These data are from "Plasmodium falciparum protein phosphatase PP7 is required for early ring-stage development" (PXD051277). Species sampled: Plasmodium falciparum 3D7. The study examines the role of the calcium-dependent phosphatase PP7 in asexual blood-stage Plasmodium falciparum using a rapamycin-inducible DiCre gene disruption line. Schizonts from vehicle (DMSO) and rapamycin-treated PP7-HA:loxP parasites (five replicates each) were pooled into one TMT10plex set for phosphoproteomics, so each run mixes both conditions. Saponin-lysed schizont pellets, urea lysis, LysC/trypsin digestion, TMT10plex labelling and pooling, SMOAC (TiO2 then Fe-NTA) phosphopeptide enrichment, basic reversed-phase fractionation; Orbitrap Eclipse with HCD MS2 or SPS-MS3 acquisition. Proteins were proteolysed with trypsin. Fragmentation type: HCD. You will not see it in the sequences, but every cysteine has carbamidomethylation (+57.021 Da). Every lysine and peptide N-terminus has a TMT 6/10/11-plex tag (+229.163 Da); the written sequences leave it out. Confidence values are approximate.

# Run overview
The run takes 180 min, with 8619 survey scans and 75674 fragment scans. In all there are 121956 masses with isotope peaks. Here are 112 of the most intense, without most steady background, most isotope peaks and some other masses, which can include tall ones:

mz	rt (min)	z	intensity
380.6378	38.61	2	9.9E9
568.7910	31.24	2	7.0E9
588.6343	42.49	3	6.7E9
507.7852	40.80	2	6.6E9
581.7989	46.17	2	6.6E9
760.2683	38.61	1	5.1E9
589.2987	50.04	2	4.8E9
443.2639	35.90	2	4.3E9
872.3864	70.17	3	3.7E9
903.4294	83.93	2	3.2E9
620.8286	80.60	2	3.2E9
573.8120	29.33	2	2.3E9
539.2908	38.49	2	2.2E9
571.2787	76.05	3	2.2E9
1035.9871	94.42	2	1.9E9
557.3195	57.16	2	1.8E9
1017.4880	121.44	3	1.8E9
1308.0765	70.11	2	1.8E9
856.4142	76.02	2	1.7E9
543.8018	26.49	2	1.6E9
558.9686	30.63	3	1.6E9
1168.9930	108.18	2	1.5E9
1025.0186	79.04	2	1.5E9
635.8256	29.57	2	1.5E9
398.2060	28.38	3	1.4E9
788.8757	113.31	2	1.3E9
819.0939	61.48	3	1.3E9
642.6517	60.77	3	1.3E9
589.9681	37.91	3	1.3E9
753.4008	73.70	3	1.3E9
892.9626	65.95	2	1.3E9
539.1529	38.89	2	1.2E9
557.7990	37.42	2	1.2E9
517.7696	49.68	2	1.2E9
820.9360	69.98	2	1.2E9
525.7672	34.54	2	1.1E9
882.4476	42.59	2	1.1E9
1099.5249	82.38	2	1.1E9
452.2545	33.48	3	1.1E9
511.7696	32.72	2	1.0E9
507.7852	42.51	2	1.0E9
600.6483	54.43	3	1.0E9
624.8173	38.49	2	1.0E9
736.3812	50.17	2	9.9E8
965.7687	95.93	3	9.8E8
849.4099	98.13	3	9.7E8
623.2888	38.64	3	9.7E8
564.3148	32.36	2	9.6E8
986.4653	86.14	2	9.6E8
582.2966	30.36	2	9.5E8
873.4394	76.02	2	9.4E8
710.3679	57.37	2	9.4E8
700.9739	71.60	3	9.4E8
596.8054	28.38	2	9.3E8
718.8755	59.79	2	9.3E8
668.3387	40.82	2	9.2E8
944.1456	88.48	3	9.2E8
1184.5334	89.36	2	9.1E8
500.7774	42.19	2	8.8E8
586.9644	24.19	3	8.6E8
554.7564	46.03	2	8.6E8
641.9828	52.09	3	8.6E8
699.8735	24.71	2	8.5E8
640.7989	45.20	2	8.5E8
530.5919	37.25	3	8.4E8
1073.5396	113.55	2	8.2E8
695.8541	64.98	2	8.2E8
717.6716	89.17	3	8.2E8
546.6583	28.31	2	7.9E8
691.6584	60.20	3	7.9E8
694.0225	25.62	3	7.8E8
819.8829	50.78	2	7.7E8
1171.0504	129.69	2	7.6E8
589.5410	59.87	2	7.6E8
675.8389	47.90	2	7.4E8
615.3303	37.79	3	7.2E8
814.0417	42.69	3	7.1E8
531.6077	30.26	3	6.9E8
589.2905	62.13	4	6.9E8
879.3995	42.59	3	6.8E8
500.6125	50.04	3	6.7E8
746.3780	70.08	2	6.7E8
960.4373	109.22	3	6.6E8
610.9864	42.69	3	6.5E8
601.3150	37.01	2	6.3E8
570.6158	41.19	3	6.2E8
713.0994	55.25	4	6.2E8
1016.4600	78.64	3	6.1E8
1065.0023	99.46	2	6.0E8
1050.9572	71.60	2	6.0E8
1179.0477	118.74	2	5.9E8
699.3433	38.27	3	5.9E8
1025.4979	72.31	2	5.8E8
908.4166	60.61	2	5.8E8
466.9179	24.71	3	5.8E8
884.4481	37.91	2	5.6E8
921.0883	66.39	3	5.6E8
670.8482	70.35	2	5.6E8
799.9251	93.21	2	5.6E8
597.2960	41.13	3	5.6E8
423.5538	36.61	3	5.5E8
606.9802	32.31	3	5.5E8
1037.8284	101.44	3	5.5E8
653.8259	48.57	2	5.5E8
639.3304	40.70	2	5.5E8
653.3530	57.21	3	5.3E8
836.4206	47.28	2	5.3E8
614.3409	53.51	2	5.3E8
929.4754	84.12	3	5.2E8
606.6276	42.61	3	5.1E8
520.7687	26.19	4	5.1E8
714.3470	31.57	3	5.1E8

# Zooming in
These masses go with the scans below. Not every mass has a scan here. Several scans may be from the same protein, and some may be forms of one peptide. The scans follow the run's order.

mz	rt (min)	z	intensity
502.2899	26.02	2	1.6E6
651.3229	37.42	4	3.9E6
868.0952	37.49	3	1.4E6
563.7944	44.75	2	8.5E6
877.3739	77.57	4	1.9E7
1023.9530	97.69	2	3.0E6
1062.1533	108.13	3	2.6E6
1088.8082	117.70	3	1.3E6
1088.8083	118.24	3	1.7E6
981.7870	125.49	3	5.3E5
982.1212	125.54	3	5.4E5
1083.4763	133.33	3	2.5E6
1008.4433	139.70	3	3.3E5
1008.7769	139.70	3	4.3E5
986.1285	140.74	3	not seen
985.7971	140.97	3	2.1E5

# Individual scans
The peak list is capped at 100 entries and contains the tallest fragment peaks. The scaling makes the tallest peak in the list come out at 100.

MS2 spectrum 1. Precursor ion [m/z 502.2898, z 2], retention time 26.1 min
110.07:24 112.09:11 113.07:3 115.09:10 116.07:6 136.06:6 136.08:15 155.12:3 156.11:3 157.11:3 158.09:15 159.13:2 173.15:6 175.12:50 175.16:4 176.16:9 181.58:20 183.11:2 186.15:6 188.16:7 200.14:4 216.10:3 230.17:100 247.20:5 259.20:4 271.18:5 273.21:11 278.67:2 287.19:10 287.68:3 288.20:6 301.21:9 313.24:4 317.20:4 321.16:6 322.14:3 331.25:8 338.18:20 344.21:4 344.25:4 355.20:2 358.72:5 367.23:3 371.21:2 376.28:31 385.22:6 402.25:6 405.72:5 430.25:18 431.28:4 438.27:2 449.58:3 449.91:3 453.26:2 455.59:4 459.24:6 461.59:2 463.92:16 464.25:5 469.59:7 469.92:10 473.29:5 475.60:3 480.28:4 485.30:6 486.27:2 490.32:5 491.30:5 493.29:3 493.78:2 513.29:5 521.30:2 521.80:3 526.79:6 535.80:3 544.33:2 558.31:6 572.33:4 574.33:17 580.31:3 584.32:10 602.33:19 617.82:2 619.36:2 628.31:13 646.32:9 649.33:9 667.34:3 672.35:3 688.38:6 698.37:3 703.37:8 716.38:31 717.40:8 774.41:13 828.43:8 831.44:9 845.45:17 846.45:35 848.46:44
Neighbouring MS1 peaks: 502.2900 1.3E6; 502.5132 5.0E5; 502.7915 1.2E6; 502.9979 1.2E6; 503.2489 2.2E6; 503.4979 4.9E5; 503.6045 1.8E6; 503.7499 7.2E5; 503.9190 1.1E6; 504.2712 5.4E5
Peak annotations: 175.12 y1; 288.20 y2; 574.33 y5; 703.37 y6; 301.21 b1; 430.25 b2; 602.33 b4; 716.38 b5; 157.11 y1-H2O; 158.09 y1-NH3; 271.18 y2-NH3; 385.22 y3-NH3; 486.27 y4-NH3; 584.32 b4-H2O; 698.37 b5-H2O; 273.21 a1; 402.25 a2; 473.29 a3; 688.38 a5; 493.29 prec-H2O^2+; 493.78 prec-NH3^2+; 112.09 imm R-NH3; 230.17 whole tag
Putative peptide: AEATNLR (55%); alternatively AEATNIR (10%); alternatively other (35%)
I/L variants: identical fragment masses.
From: Heat shock 70 kDa protein (PF3D7_0831700, K7NTP5), if the peptide is right

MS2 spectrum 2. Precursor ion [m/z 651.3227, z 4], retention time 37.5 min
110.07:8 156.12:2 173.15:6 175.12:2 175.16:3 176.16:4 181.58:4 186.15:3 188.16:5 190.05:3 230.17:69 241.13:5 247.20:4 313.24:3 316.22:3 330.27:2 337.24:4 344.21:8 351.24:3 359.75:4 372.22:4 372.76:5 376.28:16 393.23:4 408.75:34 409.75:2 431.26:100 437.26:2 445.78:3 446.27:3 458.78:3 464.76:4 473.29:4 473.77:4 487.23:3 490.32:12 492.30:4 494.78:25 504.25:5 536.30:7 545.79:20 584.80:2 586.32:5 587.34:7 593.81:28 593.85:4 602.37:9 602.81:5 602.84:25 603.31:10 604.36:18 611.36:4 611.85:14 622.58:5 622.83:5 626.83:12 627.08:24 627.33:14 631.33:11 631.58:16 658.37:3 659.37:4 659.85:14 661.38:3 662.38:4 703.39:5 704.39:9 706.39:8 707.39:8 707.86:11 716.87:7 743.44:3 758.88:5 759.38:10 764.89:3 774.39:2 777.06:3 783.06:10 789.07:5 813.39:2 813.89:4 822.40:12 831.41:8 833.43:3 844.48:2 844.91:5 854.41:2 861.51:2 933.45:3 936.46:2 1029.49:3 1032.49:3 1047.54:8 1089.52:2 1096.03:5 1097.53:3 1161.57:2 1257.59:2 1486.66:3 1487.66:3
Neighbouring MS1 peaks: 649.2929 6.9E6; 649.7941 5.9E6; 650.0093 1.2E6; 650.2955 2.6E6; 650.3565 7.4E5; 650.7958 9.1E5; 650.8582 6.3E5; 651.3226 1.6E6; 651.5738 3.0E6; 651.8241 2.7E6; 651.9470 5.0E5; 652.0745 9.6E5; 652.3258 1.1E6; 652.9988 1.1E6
Peak annotations: 376.28 y1; 490.32 y2; 604.36 y3; 861.51 y5; 431.26 y5^2+; 545.79 y7^2+; 659.85 y9^2+; 344.21 b1; 351.24 b2^2+; 408.75 b3^2+; 437.26 b4^2+; 494.78 b5^2+; 473.29 y2-NH3; 587.34 y3-NH3; 743.44 y4-NH3; 372.22 y4-NH3^2+; 844.48 y5-NH3; 758.88 y11-H3PO4^2+; 844.91 y13-H3PO4^2+; 536.30 b6-H3PO4^2+; 593.81 b7-H3PO4^2+; 707.86 b9-H3PO4^2+; 764.89 b10-H3PO4^2+; 822.40 b11-H3PO4^2+; 316.22 a1; 626.83 prec-H3PO4^4+; 487.23 int. NDTR; 230.17 whole tag; 627.08 prec-H3PO4^4+ iso1; 627.33 prec-H3PO4^4+ iso2
Putative peptide: NKN(+0.98)GDT(+79.97)DIDNDTRNNK (90%)
From: Nuclear speckle splicing regulatory protein 1 N-terminal domain-containing protein (PF3D7_1365000, A0A5K1K8X0)

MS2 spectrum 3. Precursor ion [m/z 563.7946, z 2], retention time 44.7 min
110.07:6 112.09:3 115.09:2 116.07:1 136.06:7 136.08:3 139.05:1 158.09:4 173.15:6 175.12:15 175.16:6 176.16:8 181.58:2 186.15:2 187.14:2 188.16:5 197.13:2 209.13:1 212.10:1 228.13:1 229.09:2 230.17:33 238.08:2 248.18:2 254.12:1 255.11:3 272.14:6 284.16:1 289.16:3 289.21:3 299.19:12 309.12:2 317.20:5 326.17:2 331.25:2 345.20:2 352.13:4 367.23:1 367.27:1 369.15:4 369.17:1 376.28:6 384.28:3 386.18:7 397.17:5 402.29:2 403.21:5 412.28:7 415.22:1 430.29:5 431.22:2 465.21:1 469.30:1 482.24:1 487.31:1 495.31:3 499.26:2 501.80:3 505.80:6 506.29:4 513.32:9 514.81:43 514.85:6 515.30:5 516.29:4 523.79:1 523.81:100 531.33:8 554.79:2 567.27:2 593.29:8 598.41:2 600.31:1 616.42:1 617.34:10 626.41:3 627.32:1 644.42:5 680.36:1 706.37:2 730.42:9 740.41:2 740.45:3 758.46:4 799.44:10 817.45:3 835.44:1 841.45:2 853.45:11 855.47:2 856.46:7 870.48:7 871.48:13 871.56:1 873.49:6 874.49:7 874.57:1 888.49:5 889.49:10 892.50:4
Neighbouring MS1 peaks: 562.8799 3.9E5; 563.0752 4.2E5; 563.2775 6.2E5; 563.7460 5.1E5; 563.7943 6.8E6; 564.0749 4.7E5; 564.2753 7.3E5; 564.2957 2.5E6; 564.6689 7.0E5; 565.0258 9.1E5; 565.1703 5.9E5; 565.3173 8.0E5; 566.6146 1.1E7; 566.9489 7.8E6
Peak annotations: 175.12 y1; 289.16 y2; 403.21 y3; 516.29 y4; 617.34 y5; 730.42 y6; 397.17 b1; 158.09 y1-NH3; 272.14 y2-NH3; 386.18 y3-NH3; 499.26 y4-NH3; 600.31 y5-NH3; 412.28 b2-H3PO4; 513.32 b3-H3PO4; 593.29 b3-H2O; 626.41 b4-H3PO4; 706.37 b4-H2O; 740.45 b5-H3PO4; 369.17 a1; 514.81 prec-H3PO4^2+; 554.79 prec-H2O^2+; 112.09 imm R-NH3; 230.17 whole tag
Putative peptide: S(+79.97)ITINNR (99%)
From: ribonuclease Z (PF3D7_1465300, Q8IKI5)

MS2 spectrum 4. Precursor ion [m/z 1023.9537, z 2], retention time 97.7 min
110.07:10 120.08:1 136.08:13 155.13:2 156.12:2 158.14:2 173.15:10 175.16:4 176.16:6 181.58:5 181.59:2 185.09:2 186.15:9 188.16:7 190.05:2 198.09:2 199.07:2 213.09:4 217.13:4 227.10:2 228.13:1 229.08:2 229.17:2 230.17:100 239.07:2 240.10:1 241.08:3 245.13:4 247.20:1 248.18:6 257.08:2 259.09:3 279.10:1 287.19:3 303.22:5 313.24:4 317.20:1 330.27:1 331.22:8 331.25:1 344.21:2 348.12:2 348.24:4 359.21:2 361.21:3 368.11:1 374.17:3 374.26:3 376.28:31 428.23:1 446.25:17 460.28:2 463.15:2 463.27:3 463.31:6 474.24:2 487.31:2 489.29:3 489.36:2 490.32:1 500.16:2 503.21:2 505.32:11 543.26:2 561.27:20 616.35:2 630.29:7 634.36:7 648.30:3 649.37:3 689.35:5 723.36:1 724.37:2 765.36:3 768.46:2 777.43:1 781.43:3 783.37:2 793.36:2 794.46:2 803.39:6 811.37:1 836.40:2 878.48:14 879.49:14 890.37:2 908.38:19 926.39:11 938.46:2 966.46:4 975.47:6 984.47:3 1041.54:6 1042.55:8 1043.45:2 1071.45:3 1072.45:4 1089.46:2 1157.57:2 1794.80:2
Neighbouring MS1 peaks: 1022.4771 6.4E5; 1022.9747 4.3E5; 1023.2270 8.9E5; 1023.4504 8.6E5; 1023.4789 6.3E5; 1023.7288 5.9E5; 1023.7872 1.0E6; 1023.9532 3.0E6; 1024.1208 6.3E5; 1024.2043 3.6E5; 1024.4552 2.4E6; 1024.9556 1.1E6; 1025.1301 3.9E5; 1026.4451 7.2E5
Peak annotations: 376.28 y1; 505.32 y2; 634.36 y3; 781.43 y4; 878.48 y5; 1041.54 y6; 331.22 b1; 446.25 b2; 561.27 b3; 487.31 y2-H2O; 616.35 y3-H2O; 428.23 b2-H2O; 543.26 b3-H2O; 630.29 b4-H3PO4; 793.36 b5-H3PO4; 908.38 b6-H3PO4; 1071.45 b7-H3PO4; 303.22 a1; 374.17 int. PFE; 503.21 int. PFEE; 120.08 imm F; 136.08 imm Y; 230.17 whole tag; 879.49 y5 iso1; 1042.55 y6 iso1; 1072.45 b7-H3PO4 iso1
Putative peptide: TDDS(+79.97)YDYPFEEK (75%); alternatively TDDSYDY(+79.97)PFEEK (20%)
The peaks do not settle the modification site.
From: Nuclear speckle splicing regulatory protein 1 N-terminal domain-containing protein (PF3D7_1365000, A0A5K1K8X0)

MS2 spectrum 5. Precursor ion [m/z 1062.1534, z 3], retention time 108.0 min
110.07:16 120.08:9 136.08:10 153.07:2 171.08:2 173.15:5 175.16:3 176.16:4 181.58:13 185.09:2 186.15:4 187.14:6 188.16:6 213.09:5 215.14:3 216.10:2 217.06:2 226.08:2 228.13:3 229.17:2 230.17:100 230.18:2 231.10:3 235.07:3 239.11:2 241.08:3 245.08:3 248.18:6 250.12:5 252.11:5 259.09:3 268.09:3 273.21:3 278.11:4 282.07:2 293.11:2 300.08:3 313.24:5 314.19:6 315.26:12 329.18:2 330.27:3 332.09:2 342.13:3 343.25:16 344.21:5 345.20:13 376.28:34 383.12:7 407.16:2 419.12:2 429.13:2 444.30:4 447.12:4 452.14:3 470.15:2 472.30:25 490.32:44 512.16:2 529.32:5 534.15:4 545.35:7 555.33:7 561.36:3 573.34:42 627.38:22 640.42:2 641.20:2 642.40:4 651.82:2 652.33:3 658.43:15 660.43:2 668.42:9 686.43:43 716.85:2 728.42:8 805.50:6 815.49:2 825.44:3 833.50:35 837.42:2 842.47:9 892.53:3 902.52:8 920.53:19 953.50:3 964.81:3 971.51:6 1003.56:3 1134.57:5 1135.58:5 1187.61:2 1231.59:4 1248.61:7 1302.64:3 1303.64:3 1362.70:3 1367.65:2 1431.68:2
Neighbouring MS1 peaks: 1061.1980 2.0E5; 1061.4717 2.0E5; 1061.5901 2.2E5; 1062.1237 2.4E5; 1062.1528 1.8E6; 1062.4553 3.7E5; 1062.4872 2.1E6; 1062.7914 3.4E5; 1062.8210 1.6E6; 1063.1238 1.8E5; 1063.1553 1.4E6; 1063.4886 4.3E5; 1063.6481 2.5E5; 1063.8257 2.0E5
Peak annotations: 376.28 y1; 490.32 y2; 627.38 y3; 314.19 y3^2+; 728.42 y4; 842.47 y5; 971.51 y6; 1134.57 y7; 1248.61 y8; 343.25 b1; 472.30 b2; 573.34 b3; 686.43 b4; 833.50 b5; 920.53 b6; 825.44 y5-NH3; 953.50 y6-H2O; 1231.59 y8-NH3; 555.33 b3-H2O; 668.42 b4-H2O; 815.49 b5-H2O; 902.52 b6-H2O; 1003.56 b7-CH4SO; 315.26 a1; 444.30 a2; 545.35 a3; 658.43 a4; 805.50 a5; 892.53 a6; 187.14 int. TI-CO; 213.09 int. ET-H2O; 215.14 int. TI; 216.10 int. NT; 217.06 int. SM(+15.99)-H2O; 228.13 int. IN; 231.10 int. ET; 235.07 int. SM(+15.99); 239.11 int. TH; 241.08 int. EE-H2O; 245.08 int. DE; 250.12 int. NY-CO; 252.11 int. HN; 259.09 int. EE; 278.11 int. NY; 293.11 int. YE; 329.18 int. TIN; 407.16 int. NYE; 110.07 imm H; 120.08 imm F; 136.08 imm Y; 230.17 whole tag; 1135.58 y7 iso1
Putative peptide: IETIFSM(+15.99)S(+79.97)DDEETINYENTHNK (65%); alternatively IETIFSM(+15.99)SDDEET(+79.97)INYENTHNK (30%)
The peaks do not settle the modification site.
From: Nuclear speckle splicing regulatory protein 1 N-terminal domain-containing protein (PF3D7_1365000, A0A5K1K8X0)

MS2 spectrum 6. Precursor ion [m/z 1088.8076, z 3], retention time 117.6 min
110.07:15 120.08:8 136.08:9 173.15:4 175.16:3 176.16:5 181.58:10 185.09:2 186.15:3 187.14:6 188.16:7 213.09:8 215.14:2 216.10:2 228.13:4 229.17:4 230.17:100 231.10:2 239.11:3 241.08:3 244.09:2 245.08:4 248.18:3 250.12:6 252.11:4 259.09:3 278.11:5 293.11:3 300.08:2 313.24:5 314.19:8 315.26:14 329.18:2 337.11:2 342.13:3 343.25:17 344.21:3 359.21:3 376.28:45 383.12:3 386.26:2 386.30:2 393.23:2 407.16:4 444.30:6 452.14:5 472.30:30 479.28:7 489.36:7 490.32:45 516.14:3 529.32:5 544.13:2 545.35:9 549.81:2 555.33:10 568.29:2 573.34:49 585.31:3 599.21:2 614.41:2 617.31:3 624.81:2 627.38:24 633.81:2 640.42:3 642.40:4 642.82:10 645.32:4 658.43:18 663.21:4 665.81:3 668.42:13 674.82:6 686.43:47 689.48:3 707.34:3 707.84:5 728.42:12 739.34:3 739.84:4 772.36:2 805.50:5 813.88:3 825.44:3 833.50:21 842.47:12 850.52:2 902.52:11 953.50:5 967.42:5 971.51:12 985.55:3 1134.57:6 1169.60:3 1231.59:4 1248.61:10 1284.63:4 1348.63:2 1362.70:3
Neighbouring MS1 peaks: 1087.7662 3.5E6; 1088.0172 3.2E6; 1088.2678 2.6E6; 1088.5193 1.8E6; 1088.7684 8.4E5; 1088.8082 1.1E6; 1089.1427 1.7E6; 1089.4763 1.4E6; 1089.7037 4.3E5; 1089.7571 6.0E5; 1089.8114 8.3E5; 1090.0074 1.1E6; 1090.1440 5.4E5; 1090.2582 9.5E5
Peak annotations: 376.28 y1; 490.32 y2; 627.38 y3; 314.19 y3^2+; 728.42 y4; 842.47 y5; 971.51 y6; 1134.57 y7; 1248.61 y8; 624.81 y8^2+; 343.25 b1; 472.30 b2; 573.34 b3; 686.43 b4; 833.50 b5; 825.44 y5-NH3; 953.50 y6-H2O; 1231.59 y8-NH3; 555.33 b3-H2O; 668.42 b4-H2O; 902.52 b6-H3PO4; 315.26 a1; 444.30 a2; 545.35 a3; 658.43 a4; 805.50 a5; 187.14 int. TI-CO; 213.09 int. ET-H2O; 215.14 int. TI; 216.10 int. NT; 228.13 int. IN; 231.10 int. ET; 239.11 int. TH; 241.08 int. EE-H2O; 244.09 int. EN; 245.08 int. DE; 250.12 int. NY-CO; 252.11 int. HN; 259.09 int. EE; 278.11 int. NY; 293.11 int. YE; 329.18 int. TIN; 407.16 int. NYE; 110.07 imm H; 120.08 imm F; 136.08 imm Y; 230.17 whole tag
Putative peptide: IETIFS(+79.97)M(+15.99)S(+79.97)DDEETINYENTHNK (65%); alternatively IETIFS(+79.97)M(+15.99)SDDEET(+79.97)INYENTHNK (20%); alternatively IETIFSM(+15.99)S(+79.97)DDEET(+79.97)INYENTHNK (10%)
The peaks do not settle the modification site.
From: Nuclear speckle splicing regulatory protein 1 N-terminal domain-containing protein (PF3D7_1365000, A0A5K1K8X0)

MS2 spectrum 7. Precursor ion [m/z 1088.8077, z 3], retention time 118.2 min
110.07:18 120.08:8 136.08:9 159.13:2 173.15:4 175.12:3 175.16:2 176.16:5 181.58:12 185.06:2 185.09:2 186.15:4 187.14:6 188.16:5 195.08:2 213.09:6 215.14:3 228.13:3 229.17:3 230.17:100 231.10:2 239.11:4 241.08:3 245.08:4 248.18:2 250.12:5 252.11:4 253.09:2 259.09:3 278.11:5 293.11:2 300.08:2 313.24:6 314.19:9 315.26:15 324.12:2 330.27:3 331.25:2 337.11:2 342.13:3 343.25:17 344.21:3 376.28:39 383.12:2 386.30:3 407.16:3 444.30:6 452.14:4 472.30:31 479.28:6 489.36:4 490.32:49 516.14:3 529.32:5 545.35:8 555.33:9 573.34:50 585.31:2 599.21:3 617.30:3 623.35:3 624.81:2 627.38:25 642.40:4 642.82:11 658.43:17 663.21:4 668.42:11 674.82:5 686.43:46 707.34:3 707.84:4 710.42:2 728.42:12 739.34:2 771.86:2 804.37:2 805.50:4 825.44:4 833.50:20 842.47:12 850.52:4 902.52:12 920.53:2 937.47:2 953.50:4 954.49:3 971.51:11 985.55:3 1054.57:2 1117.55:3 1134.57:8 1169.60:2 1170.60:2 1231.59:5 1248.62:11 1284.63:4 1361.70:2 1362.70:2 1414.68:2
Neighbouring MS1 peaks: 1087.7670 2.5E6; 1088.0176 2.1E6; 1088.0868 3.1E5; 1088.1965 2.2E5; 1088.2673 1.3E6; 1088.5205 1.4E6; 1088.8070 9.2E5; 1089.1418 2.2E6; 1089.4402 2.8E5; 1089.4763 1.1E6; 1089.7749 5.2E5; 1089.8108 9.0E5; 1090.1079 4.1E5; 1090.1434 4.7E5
Peak annotations: 376.28 y1; 490.32 y2; 627.38 y3; 314.19 y3^2+; 728.42 y4; 842.47 y5; 971.51 y6; 1134.57 y7; 1248.62 y8; 624.81 y8^2+; 1361.70 y9; 771.86 y10^2+; 343.25 b1; 472.30 b2; 573.34 b3; 686.43 b4; 833.50 b5; 920.53 b6; 710.42 y4-H2O; 825.44 y5-NH3; 953.50 y6-H2O; 954.49 y6-NH3; 1117.55 y7-NH3; 1231.59 y8-NH3; 555.33 b3-H2O; 668.42 b4-H2O; 902.52 b6-H2O; 315.26 a1; 444.30 a2; 545.35 a3; 658.43 a4; 805.50 a5; 187.14 int. TI-CO; 213.09 int. ET-H2O; 215.14 int. TI; 228.13 int. IN; 231.10 int. ET; 239.11 int. TH; 241.08 int. EE-H2O; 245.08 int. DE; 250.12 int. NY-CO; 252.11 int. HN; 259.09 int. EE; 278.11 int. NY; 293.11 int. YE; 407.16 int. NYE; 110.07 imm H; 120.08 imm F; 136.08 imm Y; 230.17 whole tag; 1362.70 y9 iso1
Putative peptide: IETIFSM(+15.99)S(+79.97)DDEET(+79.97)INYENTHNK (85%); alternatively IETIFS(+79.97)M(+15.99)S(+79.97)DDEETINYENTHNK (5%); alternatively IETIFS(+79.97)M(+15.99)SDDEET(+79.97)INYENTHNK (5%)
The peaks do not settle the modification site.
From: Nuclear speckle splicing regulatory protein 1 N-terminal domain-containing protein (PF3D7_1365000, A0A5K1K8X0)

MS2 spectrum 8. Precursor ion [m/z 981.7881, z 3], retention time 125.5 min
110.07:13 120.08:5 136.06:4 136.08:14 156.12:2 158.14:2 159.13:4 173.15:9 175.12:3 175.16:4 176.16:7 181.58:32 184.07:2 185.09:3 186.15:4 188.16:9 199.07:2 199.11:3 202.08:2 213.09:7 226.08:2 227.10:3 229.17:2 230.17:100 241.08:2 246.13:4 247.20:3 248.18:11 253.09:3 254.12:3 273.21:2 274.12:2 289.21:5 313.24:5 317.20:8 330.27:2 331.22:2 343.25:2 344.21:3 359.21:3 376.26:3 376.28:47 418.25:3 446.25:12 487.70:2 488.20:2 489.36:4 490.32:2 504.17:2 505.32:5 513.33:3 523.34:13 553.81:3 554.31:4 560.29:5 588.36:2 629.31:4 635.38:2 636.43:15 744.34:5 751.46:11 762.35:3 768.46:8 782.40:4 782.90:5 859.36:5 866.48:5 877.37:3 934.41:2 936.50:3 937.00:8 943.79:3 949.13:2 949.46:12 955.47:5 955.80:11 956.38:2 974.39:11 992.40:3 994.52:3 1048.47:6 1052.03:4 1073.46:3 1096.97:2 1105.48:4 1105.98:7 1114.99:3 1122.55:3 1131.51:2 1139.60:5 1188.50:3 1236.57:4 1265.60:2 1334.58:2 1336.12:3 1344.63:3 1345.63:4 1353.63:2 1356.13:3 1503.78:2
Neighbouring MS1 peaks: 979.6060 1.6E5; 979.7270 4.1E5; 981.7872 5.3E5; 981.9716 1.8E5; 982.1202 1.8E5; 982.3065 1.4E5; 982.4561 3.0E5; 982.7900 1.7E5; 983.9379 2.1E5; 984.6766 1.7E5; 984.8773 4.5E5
Peak annotations: 376.28 y1; 523.34 y2; 636.43 y3; 751.46 y4; 866.48 y5; 1139.60 y7; 317.20 b1; 446.25 b2; 560.29 b3; 762.35 b5; 877.37 b6; 992.40 b7; 629.31 b4-H2O; 744.34 b5-H2O; 859.36 b6-H2O; 974.39 b7-H2O; 1073.46 b8-H2O; 1105.48 b17-H3PO4^2+; 289.21 a1; 418.25 a2; 949.13 prec-H3PO4^3+; 504.17 int. CIDD; 120.08 imm F; 136.08 imm Y; 230.17 whole tag; 1105.98 b17-H3PO4^2+ iso1
Putative peptide: SENSDDDVNRS(+79.97)YLCIDDIFK (55%); alternatively SENS(+79.97)DDDVNRSYLCIDDIFK (30%); alternatively SENSDDDVNRSY(+79.97)LCIDDIFK (10%)
The peaks do not settle the modification site.
From: Nuclear speckle splicing regulatory protein 1 N-terminal domain-containing protein (PF3D7_1365000, A0A5K1K8X0)

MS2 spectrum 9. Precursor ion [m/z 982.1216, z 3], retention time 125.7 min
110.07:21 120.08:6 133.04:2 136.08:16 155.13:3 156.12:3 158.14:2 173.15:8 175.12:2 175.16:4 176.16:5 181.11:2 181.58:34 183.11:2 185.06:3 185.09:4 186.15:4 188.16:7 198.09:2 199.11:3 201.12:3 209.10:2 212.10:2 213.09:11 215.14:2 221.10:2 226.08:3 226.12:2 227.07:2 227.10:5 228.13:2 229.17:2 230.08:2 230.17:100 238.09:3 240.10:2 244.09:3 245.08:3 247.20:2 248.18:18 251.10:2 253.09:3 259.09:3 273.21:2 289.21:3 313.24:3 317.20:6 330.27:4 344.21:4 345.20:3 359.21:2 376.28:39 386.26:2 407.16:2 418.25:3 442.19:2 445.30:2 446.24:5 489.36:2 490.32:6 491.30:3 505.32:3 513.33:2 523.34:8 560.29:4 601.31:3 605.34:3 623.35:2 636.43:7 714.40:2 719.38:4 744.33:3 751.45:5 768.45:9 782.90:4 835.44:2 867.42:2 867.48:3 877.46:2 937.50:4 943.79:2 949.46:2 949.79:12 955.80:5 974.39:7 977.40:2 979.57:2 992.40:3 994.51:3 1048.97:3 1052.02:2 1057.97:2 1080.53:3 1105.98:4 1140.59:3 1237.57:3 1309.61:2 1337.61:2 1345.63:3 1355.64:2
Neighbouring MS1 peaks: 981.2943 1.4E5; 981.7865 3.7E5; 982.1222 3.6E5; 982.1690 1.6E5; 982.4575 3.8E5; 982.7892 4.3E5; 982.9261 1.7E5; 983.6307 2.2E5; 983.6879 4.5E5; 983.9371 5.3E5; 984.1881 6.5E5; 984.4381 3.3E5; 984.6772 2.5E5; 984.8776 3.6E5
Peak annotations: 376.28 y1; 523.34 y2; 636.43 y3; 751.45 y4; 979.57 y6; 317.20 b1; 446.24 b2; 560.29 b3; 992.40 b7; 744.33 b5-H2O; 974.39 b7-H2O; 289.21 a1; 418.25 a2; 120.08 imm F; 133.04 imm C(cam); 136.08 imm Y; 230.17 whole tag
Putative peptide: SENSDDDVNRSY(+79.97)LCIDDIFK isolated at M+1 (55%); alternatively SENSDDDVNRS(+79.97)YLCIDDIFK isolated at M+1 (20%); alternatively SENS(+79.97)DDDVNRSYLCIDDIFK isolated at M+1 (15%)
The peaks do not settle the modification site.
From: Nuclear speckle splicing regulatory protein 1 N-terminal domain-containing protein (PF3D7_1365000, A0A5K1K8X0)

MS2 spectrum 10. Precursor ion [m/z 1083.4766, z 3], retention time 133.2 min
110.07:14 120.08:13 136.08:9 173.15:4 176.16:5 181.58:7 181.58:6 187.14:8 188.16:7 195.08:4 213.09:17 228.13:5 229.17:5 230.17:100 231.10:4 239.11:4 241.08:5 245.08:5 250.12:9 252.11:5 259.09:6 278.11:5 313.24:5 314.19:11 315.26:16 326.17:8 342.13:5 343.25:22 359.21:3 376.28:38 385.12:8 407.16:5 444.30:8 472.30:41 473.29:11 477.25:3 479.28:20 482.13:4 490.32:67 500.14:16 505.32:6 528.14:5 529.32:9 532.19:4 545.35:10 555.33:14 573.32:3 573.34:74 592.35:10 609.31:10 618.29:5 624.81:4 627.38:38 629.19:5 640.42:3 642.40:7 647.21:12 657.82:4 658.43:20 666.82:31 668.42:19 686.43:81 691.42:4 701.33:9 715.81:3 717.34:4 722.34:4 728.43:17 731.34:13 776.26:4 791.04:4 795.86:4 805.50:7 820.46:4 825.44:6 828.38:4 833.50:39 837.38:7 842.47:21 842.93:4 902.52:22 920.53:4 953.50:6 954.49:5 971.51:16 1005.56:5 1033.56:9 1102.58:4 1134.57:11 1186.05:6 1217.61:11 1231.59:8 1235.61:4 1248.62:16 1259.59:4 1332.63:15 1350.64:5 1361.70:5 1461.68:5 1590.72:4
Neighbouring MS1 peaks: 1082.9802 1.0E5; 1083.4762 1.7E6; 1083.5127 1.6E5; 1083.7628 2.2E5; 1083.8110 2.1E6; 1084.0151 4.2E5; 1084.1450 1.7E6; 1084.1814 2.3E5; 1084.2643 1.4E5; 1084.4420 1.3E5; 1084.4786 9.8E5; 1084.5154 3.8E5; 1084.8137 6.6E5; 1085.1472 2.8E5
Compared with scan 7, this peptide measures about 15.99 Da lighter. Shared peaks include that scan's y3^2+, y4, y5, y6, y7, y8, y8^2+ and y9.
Peak annotations: 376.28 y1; 490.32 y2; 627.38 y3; 314.19 y3^2+; 728.43 y4; 842.47 y5; 971.51 y6; 1134.57 y7; 1248.62 y8; 624.81 y8^2+; 1361.70 y9; 343.25 b1; 472.30 b2; 573.34 b3; 686.43 b4; 833.50 b5; 920.53 b6; 473.29 y2-NH3; 825.44 y5-NH3; 953.50 y6-H2O; 954.49 y6-NH3; 477.25 y6-H2O^2+; 1231.59 y8-NH3; 555.33 b3-H2O; 668.42 b4-H2O; 902.52 b6-H2O; 1033.56 b7-H2O; 1235.61 b9-H3PO4; 1350.64 b10-H3PO4; 315.26 a1; 444.30 a2; 545.35 a3; 658.43 a4; 805.50 a5; 213.09 int. ET-H2O; 228.13 int. IN; 231.10 int. ET; 239.11 int. TH; 241.08 int. EE-H2O; 245.08 int. DE; 250.12 int. NY-CO; 252.11 int. HN; 259.09 int. EE; 278.11 int. NY; 407.16 int. NYE; 110.07 imm H; 120.08 imm F; 136.08 imm Y; 230.17 whole tag
Putative peptide: IETIFSMS(+79.97)DDEET(+79.97)INYENTHNK (90%)
From: Nuclear speckle splicing regulatory protein 1 N-terminal domain-containing protein (PF3D7_1365000, A0A5K1K8X0)

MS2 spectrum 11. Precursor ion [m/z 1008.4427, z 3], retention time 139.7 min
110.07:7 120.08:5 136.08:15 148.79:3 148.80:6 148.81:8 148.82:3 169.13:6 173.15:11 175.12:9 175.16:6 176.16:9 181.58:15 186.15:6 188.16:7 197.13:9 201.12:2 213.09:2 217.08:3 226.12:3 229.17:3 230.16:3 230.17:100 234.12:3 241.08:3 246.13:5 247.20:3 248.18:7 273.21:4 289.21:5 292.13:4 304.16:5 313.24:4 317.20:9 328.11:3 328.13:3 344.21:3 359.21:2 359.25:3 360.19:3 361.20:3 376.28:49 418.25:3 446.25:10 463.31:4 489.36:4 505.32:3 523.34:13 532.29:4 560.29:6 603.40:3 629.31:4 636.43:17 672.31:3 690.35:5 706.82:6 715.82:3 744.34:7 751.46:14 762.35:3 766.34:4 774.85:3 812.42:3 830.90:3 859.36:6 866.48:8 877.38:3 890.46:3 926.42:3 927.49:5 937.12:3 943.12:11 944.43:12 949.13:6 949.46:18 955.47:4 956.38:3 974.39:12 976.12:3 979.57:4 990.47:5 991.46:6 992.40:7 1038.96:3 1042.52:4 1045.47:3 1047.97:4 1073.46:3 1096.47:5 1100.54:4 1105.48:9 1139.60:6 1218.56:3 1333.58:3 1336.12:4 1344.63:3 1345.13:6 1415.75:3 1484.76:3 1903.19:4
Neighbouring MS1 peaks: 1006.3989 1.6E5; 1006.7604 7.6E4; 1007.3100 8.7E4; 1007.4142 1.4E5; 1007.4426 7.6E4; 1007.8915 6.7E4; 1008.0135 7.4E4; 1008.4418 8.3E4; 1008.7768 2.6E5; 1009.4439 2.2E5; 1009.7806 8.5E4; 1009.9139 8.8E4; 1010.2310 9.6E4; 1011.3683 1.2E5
Peak annotations: 376.28 y1; 523.34 y2; 636.43 y3; 751.46 y4; 866.48 y5; 979.57 y6; 1139.60 y7; 1415.75 y9; 317.20 b1; 446.25 b2; 560.29 b3; 359.25 y1-NH3; 1484.76 y10-H3PO4; 927.49 y13-H3PO4^2+; 1042.52 y15-H3PO4^2+; 629.31 b4-H3PO4; 744.34 b5-H3PO4; 859.36 b6-H3PO4; 974.39 b7-H3PO4; 1073.46 b8-H3PO4; 672.31 b10-H3PO4^2+; 289.21 a1; 418.25 a2; 532.29 a3; 120.08 imm F; 136.08 imm Y; 230.17 whole tag
Putative peptide: SENS(+79.97)DDDVNRS(+79.97)YLCIDDIFK (95%)
From: Nuclear speckle splicing regulatory protein 1 N-terminal domain-containing protein (PF3D7_1365000, A0A5K1K8X0)

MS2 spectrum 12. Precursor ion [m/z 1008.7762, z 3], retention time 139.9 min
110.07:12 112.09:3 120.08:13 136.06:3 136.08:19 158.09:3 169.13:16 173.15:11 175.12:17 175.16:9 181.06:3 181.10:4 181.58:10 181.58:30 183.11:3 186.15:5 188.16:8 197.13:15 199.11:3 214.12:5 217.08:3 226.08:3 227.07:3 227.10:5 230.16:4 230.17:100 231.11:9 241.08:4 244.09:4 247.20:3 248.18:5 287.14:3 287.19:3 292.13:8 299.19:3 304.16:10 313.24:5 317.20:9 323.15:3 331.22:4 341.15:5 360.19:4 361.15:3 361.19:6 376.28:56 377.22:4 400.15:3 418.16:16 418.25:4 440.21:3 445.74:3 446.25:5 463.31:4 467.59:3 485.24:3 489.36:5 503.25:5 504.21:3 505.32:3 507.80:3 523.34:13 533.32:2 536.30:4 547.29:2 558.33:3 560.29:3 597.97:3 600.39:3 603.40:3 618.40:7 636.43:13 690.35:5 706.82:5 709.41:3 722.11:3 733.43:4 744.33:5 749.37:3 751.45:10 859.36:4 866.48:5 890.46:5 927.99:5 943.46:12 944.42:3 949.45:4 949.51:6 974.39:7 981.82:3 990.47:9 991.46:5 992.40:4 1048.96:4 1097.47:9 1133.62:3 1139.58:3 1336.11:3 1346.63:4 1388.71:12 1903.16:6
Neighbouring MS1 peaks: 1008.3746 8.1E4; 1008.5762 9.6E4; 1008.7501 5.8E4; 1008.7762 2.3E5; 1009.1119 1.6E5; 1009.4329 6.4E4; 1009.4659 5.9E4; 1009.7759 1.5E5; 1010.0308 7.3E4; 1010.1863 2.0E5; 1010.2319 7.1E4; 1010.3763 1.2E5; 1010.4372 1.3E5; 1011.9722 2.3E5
Peak annotations: 376.28 y1; 523.34 y2; 636.43 y3; 751.45 y4; 866.48 y5; 317.20 b1; 446.25 b2; 560.29 b3; 744.33 b5-H3PO4; 859.36 b6-H3PO4; 974.39 b7-H3PO4; 418.25 a2; 112.09 imm R-NH3; 120.08 imm F; 136.08 imm Y; 230.17 whole tag
Putative peptide: SENS(+79.97)DDDVNRS(+79.97)YLCIDDIFK isolated at M+1 (45%); alternatively SENSDDDVNRS(+79.97)Y(+79.97)LCIDDIFK isolated at M+1 (30%); alternatively SENS(+79.97)DDDVNRSY(+79.97)LCIDDIFK isolated at M+1 (25%)
The peaks do not settle the modification site.
From: Nuclear speckle splicing regulatory protein 1 N-terminal domain-containing protein (PF3D7_1365000, A0A5K1K8X0)

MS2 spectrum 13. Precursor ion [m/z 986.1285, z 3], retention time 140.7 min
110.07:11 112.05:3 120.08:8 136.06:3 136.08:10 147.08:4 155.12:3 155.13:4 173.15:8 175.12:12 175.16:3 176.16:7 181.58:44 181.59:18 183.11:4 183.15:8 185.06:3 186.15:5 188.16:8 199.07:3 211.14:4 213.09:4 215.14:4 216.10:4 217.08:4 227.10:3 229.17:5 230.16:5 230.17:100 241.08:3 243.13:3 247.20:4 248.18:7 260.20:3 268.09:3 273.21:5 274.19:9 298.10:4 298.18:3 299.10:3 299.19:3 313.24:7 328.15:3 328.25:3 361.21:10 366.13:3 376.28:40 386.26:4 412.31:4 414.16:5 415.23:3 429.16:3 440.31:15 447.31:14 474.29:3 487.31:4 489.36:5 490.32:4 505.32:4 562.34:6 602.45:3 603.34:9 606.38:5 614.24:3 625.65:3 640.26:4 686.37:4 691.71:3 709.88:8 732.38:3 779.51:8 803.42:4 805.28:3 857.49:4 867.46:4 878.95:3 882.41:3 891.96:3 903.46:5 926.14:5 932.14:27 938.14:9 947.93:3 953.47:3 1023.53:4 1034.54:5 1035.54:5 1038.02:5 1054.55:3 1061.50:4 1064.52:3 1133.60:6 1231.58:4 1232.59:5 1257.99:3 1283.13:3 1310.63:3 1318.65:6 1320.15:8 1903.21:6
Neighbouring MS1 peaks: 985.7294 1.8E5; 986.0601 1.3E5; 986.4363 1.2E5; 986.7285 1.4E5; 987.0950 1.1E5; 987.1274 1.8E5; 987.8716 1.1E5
Peak annotations: 175.12 y1; 274.19 y2; 361.21 b1; 474.29 b2; 603.34 b3; 732.38 b4; 803.42 b5; 1061.50 b7; 709.88 b8^2+; 1038.02 b14-NH3^2+; 120.08 imm F; 230.17 whole tag
Putative peptide: MLEEAEEKLSETNEM(+15.99)FS(+79.97)EVR isolated at M+1 (30%); alternatively MLEEAEEKLSET(+79.97)NEM(+15.99)FSEVR isolated at M+1 (25%); alternatively MLEEAEEKLS(+79.97)ETNEM(+15.99)FSEVR isolated at M+1 (15%); alternatively other (30%)
The peaks do not settle the modification site.
From: Kinetochore protein NDC80 (PF3D7_0616200, C6KT03), if the peptide is right

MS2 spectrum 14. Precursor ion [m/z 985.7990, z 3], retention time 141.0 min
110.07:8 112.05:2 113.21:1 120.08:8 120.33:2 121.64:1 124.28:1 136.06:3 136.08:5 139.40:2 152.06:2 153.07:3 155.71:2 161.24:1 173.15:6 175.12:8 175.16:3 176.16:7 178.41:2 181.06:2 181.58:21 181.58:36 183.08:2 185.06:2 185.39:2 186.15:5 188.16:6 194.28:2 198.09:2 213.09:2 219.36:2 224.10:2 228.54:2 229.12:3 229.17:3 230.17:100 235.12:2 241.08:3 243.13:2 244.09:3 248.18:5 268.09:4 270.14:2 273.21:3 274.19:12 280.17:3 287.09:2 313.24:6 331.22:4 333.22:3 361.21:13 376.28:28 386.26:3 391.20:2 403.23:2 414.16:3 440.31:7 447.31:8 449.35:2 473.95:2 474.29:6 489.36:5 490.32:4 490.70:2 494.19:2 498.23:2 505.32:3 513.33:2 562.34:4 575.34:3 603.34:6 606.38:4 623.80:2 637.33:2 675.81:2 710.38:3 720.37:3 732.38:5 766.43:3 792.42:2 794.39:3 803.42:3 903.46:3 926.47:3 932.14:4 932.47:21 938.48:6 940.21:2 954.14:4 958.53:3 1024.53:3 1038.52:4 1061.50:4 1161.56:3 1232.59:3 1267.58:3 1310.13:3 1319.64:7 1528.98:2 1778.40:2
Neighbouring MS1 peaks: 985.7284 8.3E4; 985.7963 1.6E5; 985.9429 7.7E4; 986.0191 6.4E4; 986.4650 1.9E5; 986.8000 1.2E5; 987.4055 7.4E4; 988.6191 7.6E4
Peak annotations: 175.12 y1; 274.19 y2; 403.23 y3; 637.33 y5; 361.21 b1; 474.29 b2; 603.34 b3; 732.38 b4; 803.42 b5; 1061.50 b7; 766.43 b9^2+; 720.37 y6-CH4SO; 333.22 a1; 575.34 a3; 120.08 imm F; 230.17 whole tag
Putative peptide: MLEEAEEKLSET(+79.97)NEM(+15.99)FSEVR (55%); alternatively MLEEAEEKLS(+79.97)ETNEM(+15.99)FSEVR (40%)
The peaks do not settle the modification site.
From: Kinetochore protein NDC80 (PF3D7_0616200, C6KT03)

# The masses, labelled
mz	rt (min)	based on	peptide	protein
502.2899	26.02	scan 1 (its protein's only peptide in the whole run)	AEATNLR (uncertain)	Heat shock 70 kDa protein (K7NTP5), if the peptide is right (rests on one peptide)
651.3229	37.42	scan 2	NKN(+0.98)GDT(+79.97)DIDNDTRNNK	Nuclear speckle splicing regulatory protein 1 N-terminal domain-containing protein (A0A5K1K8X0)
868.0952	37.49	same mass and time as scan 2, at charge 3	NKN(+0.98)GDT(+79.97)DIDNDTRNNK	Nuclear speckle splicing regulatory protein 1 N-terminal domain-containing protein (A0A5K1K8X0)
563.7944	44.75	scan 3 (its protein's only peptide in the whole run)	S(+79.97)ITINNR	ribonuclease Z (Q8IKI5) (rests on one peptide)
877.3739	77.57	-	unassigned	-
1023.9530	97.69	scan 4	TDDS(+79.97)YDYPFEEK (site uncertain)	Nuclear speckle splicing regulatory protein 1 N-terminal domain-containing protein (A0A5K1K8X0)
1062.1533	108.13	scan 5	IETIFSM(+15.99)S(+79.97)DDEETINYENTHNK (site uncertain)	Nuclear speckle splicing regulatory protein 1 N-terminal domain-containing protein (A0A5K1K8X0)
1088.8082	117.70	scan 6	IETIFS(+79.97)M(+15.99)S(+79.97)DDEETINYENTHNK (site uncertain)	Nuclear speckle splicing regulatory protein 1 N-terminal domain-containing protein (A0A5K1K8X0)
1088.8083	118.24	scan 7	IETIFSM(+15.99)S(+79.97)DDEET(+79.97)INYENTHNK (site uncertain)	Nuclear speckle splicing regulatory protein 1 N-terminal domain-containing protein (A0A5K1K8X0)
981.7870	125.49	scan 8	SENSDDDVNRS(+79.97)YLCIDDIFK (site uncertain)	Nuclear speckle splicing regulatory protein 1 N-terminal domain-containing protein (A0A5K1K8X0)
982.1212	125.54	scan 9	SENSDDDVNRSY(+79.97)LCIDDIFK isolated at M+1 (site uncertain)	Nuclear speckle splicing regulatory protein 1 N-terminal domain-containing protein (A0A5K1K8X0)
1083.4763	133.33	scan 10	IETIFSMS(+79.97)DDEET(+79.97)INYENTHNK	Nuclear speckle splicing regulatory protein 1 N-terminal domain-containing protein (A0A5K1K8X0)
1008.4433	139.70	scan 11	SENS(+79.97)DDDVNRS(+79.97)YLCIDDIFK	Nuclear speckle splicing regulatory protein 1 N-terminal domain-containing protein (A0A5K1K8X0)
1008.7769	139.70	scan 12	SENS(+79.97)DDDVNRS(+79.97)YLCIDDIFK isolated at M+1 (site uncertain)	Nuclear speckle splicing regulatory protein 1 N-terminal domain-containing protein (A0A5K1K8X0)
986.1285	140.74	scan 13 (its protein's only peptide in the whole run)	MLEEAEEKLSETNEM(+15.99)FS(+79.97)EVR isolated at M+1 (only a guess)	Kinetochore protein NDC80 (C6KT03), if the peptide is right (rests on one peptide)
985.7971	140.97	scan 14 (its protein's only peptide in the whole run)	MLEEAEEKLSET(+79.97)NEM(+15.99)FSEVR (site uncertain)	Kinetochore protein NDC80 (C6KT03) (rests on one peptide)

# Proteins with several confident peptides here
- Scans 2, 4, 5, 6, 7, 8, 9, 10, 11 and 12: 4 peptides of Nuclear speckle splicing regulatory protein 1 N-terminal domain-containing protein (PF3D7_1365000, A0A5K1K8X0). These scans cover residues 17-32, 45-66, 132-143 and 227-246 of its 348 residues.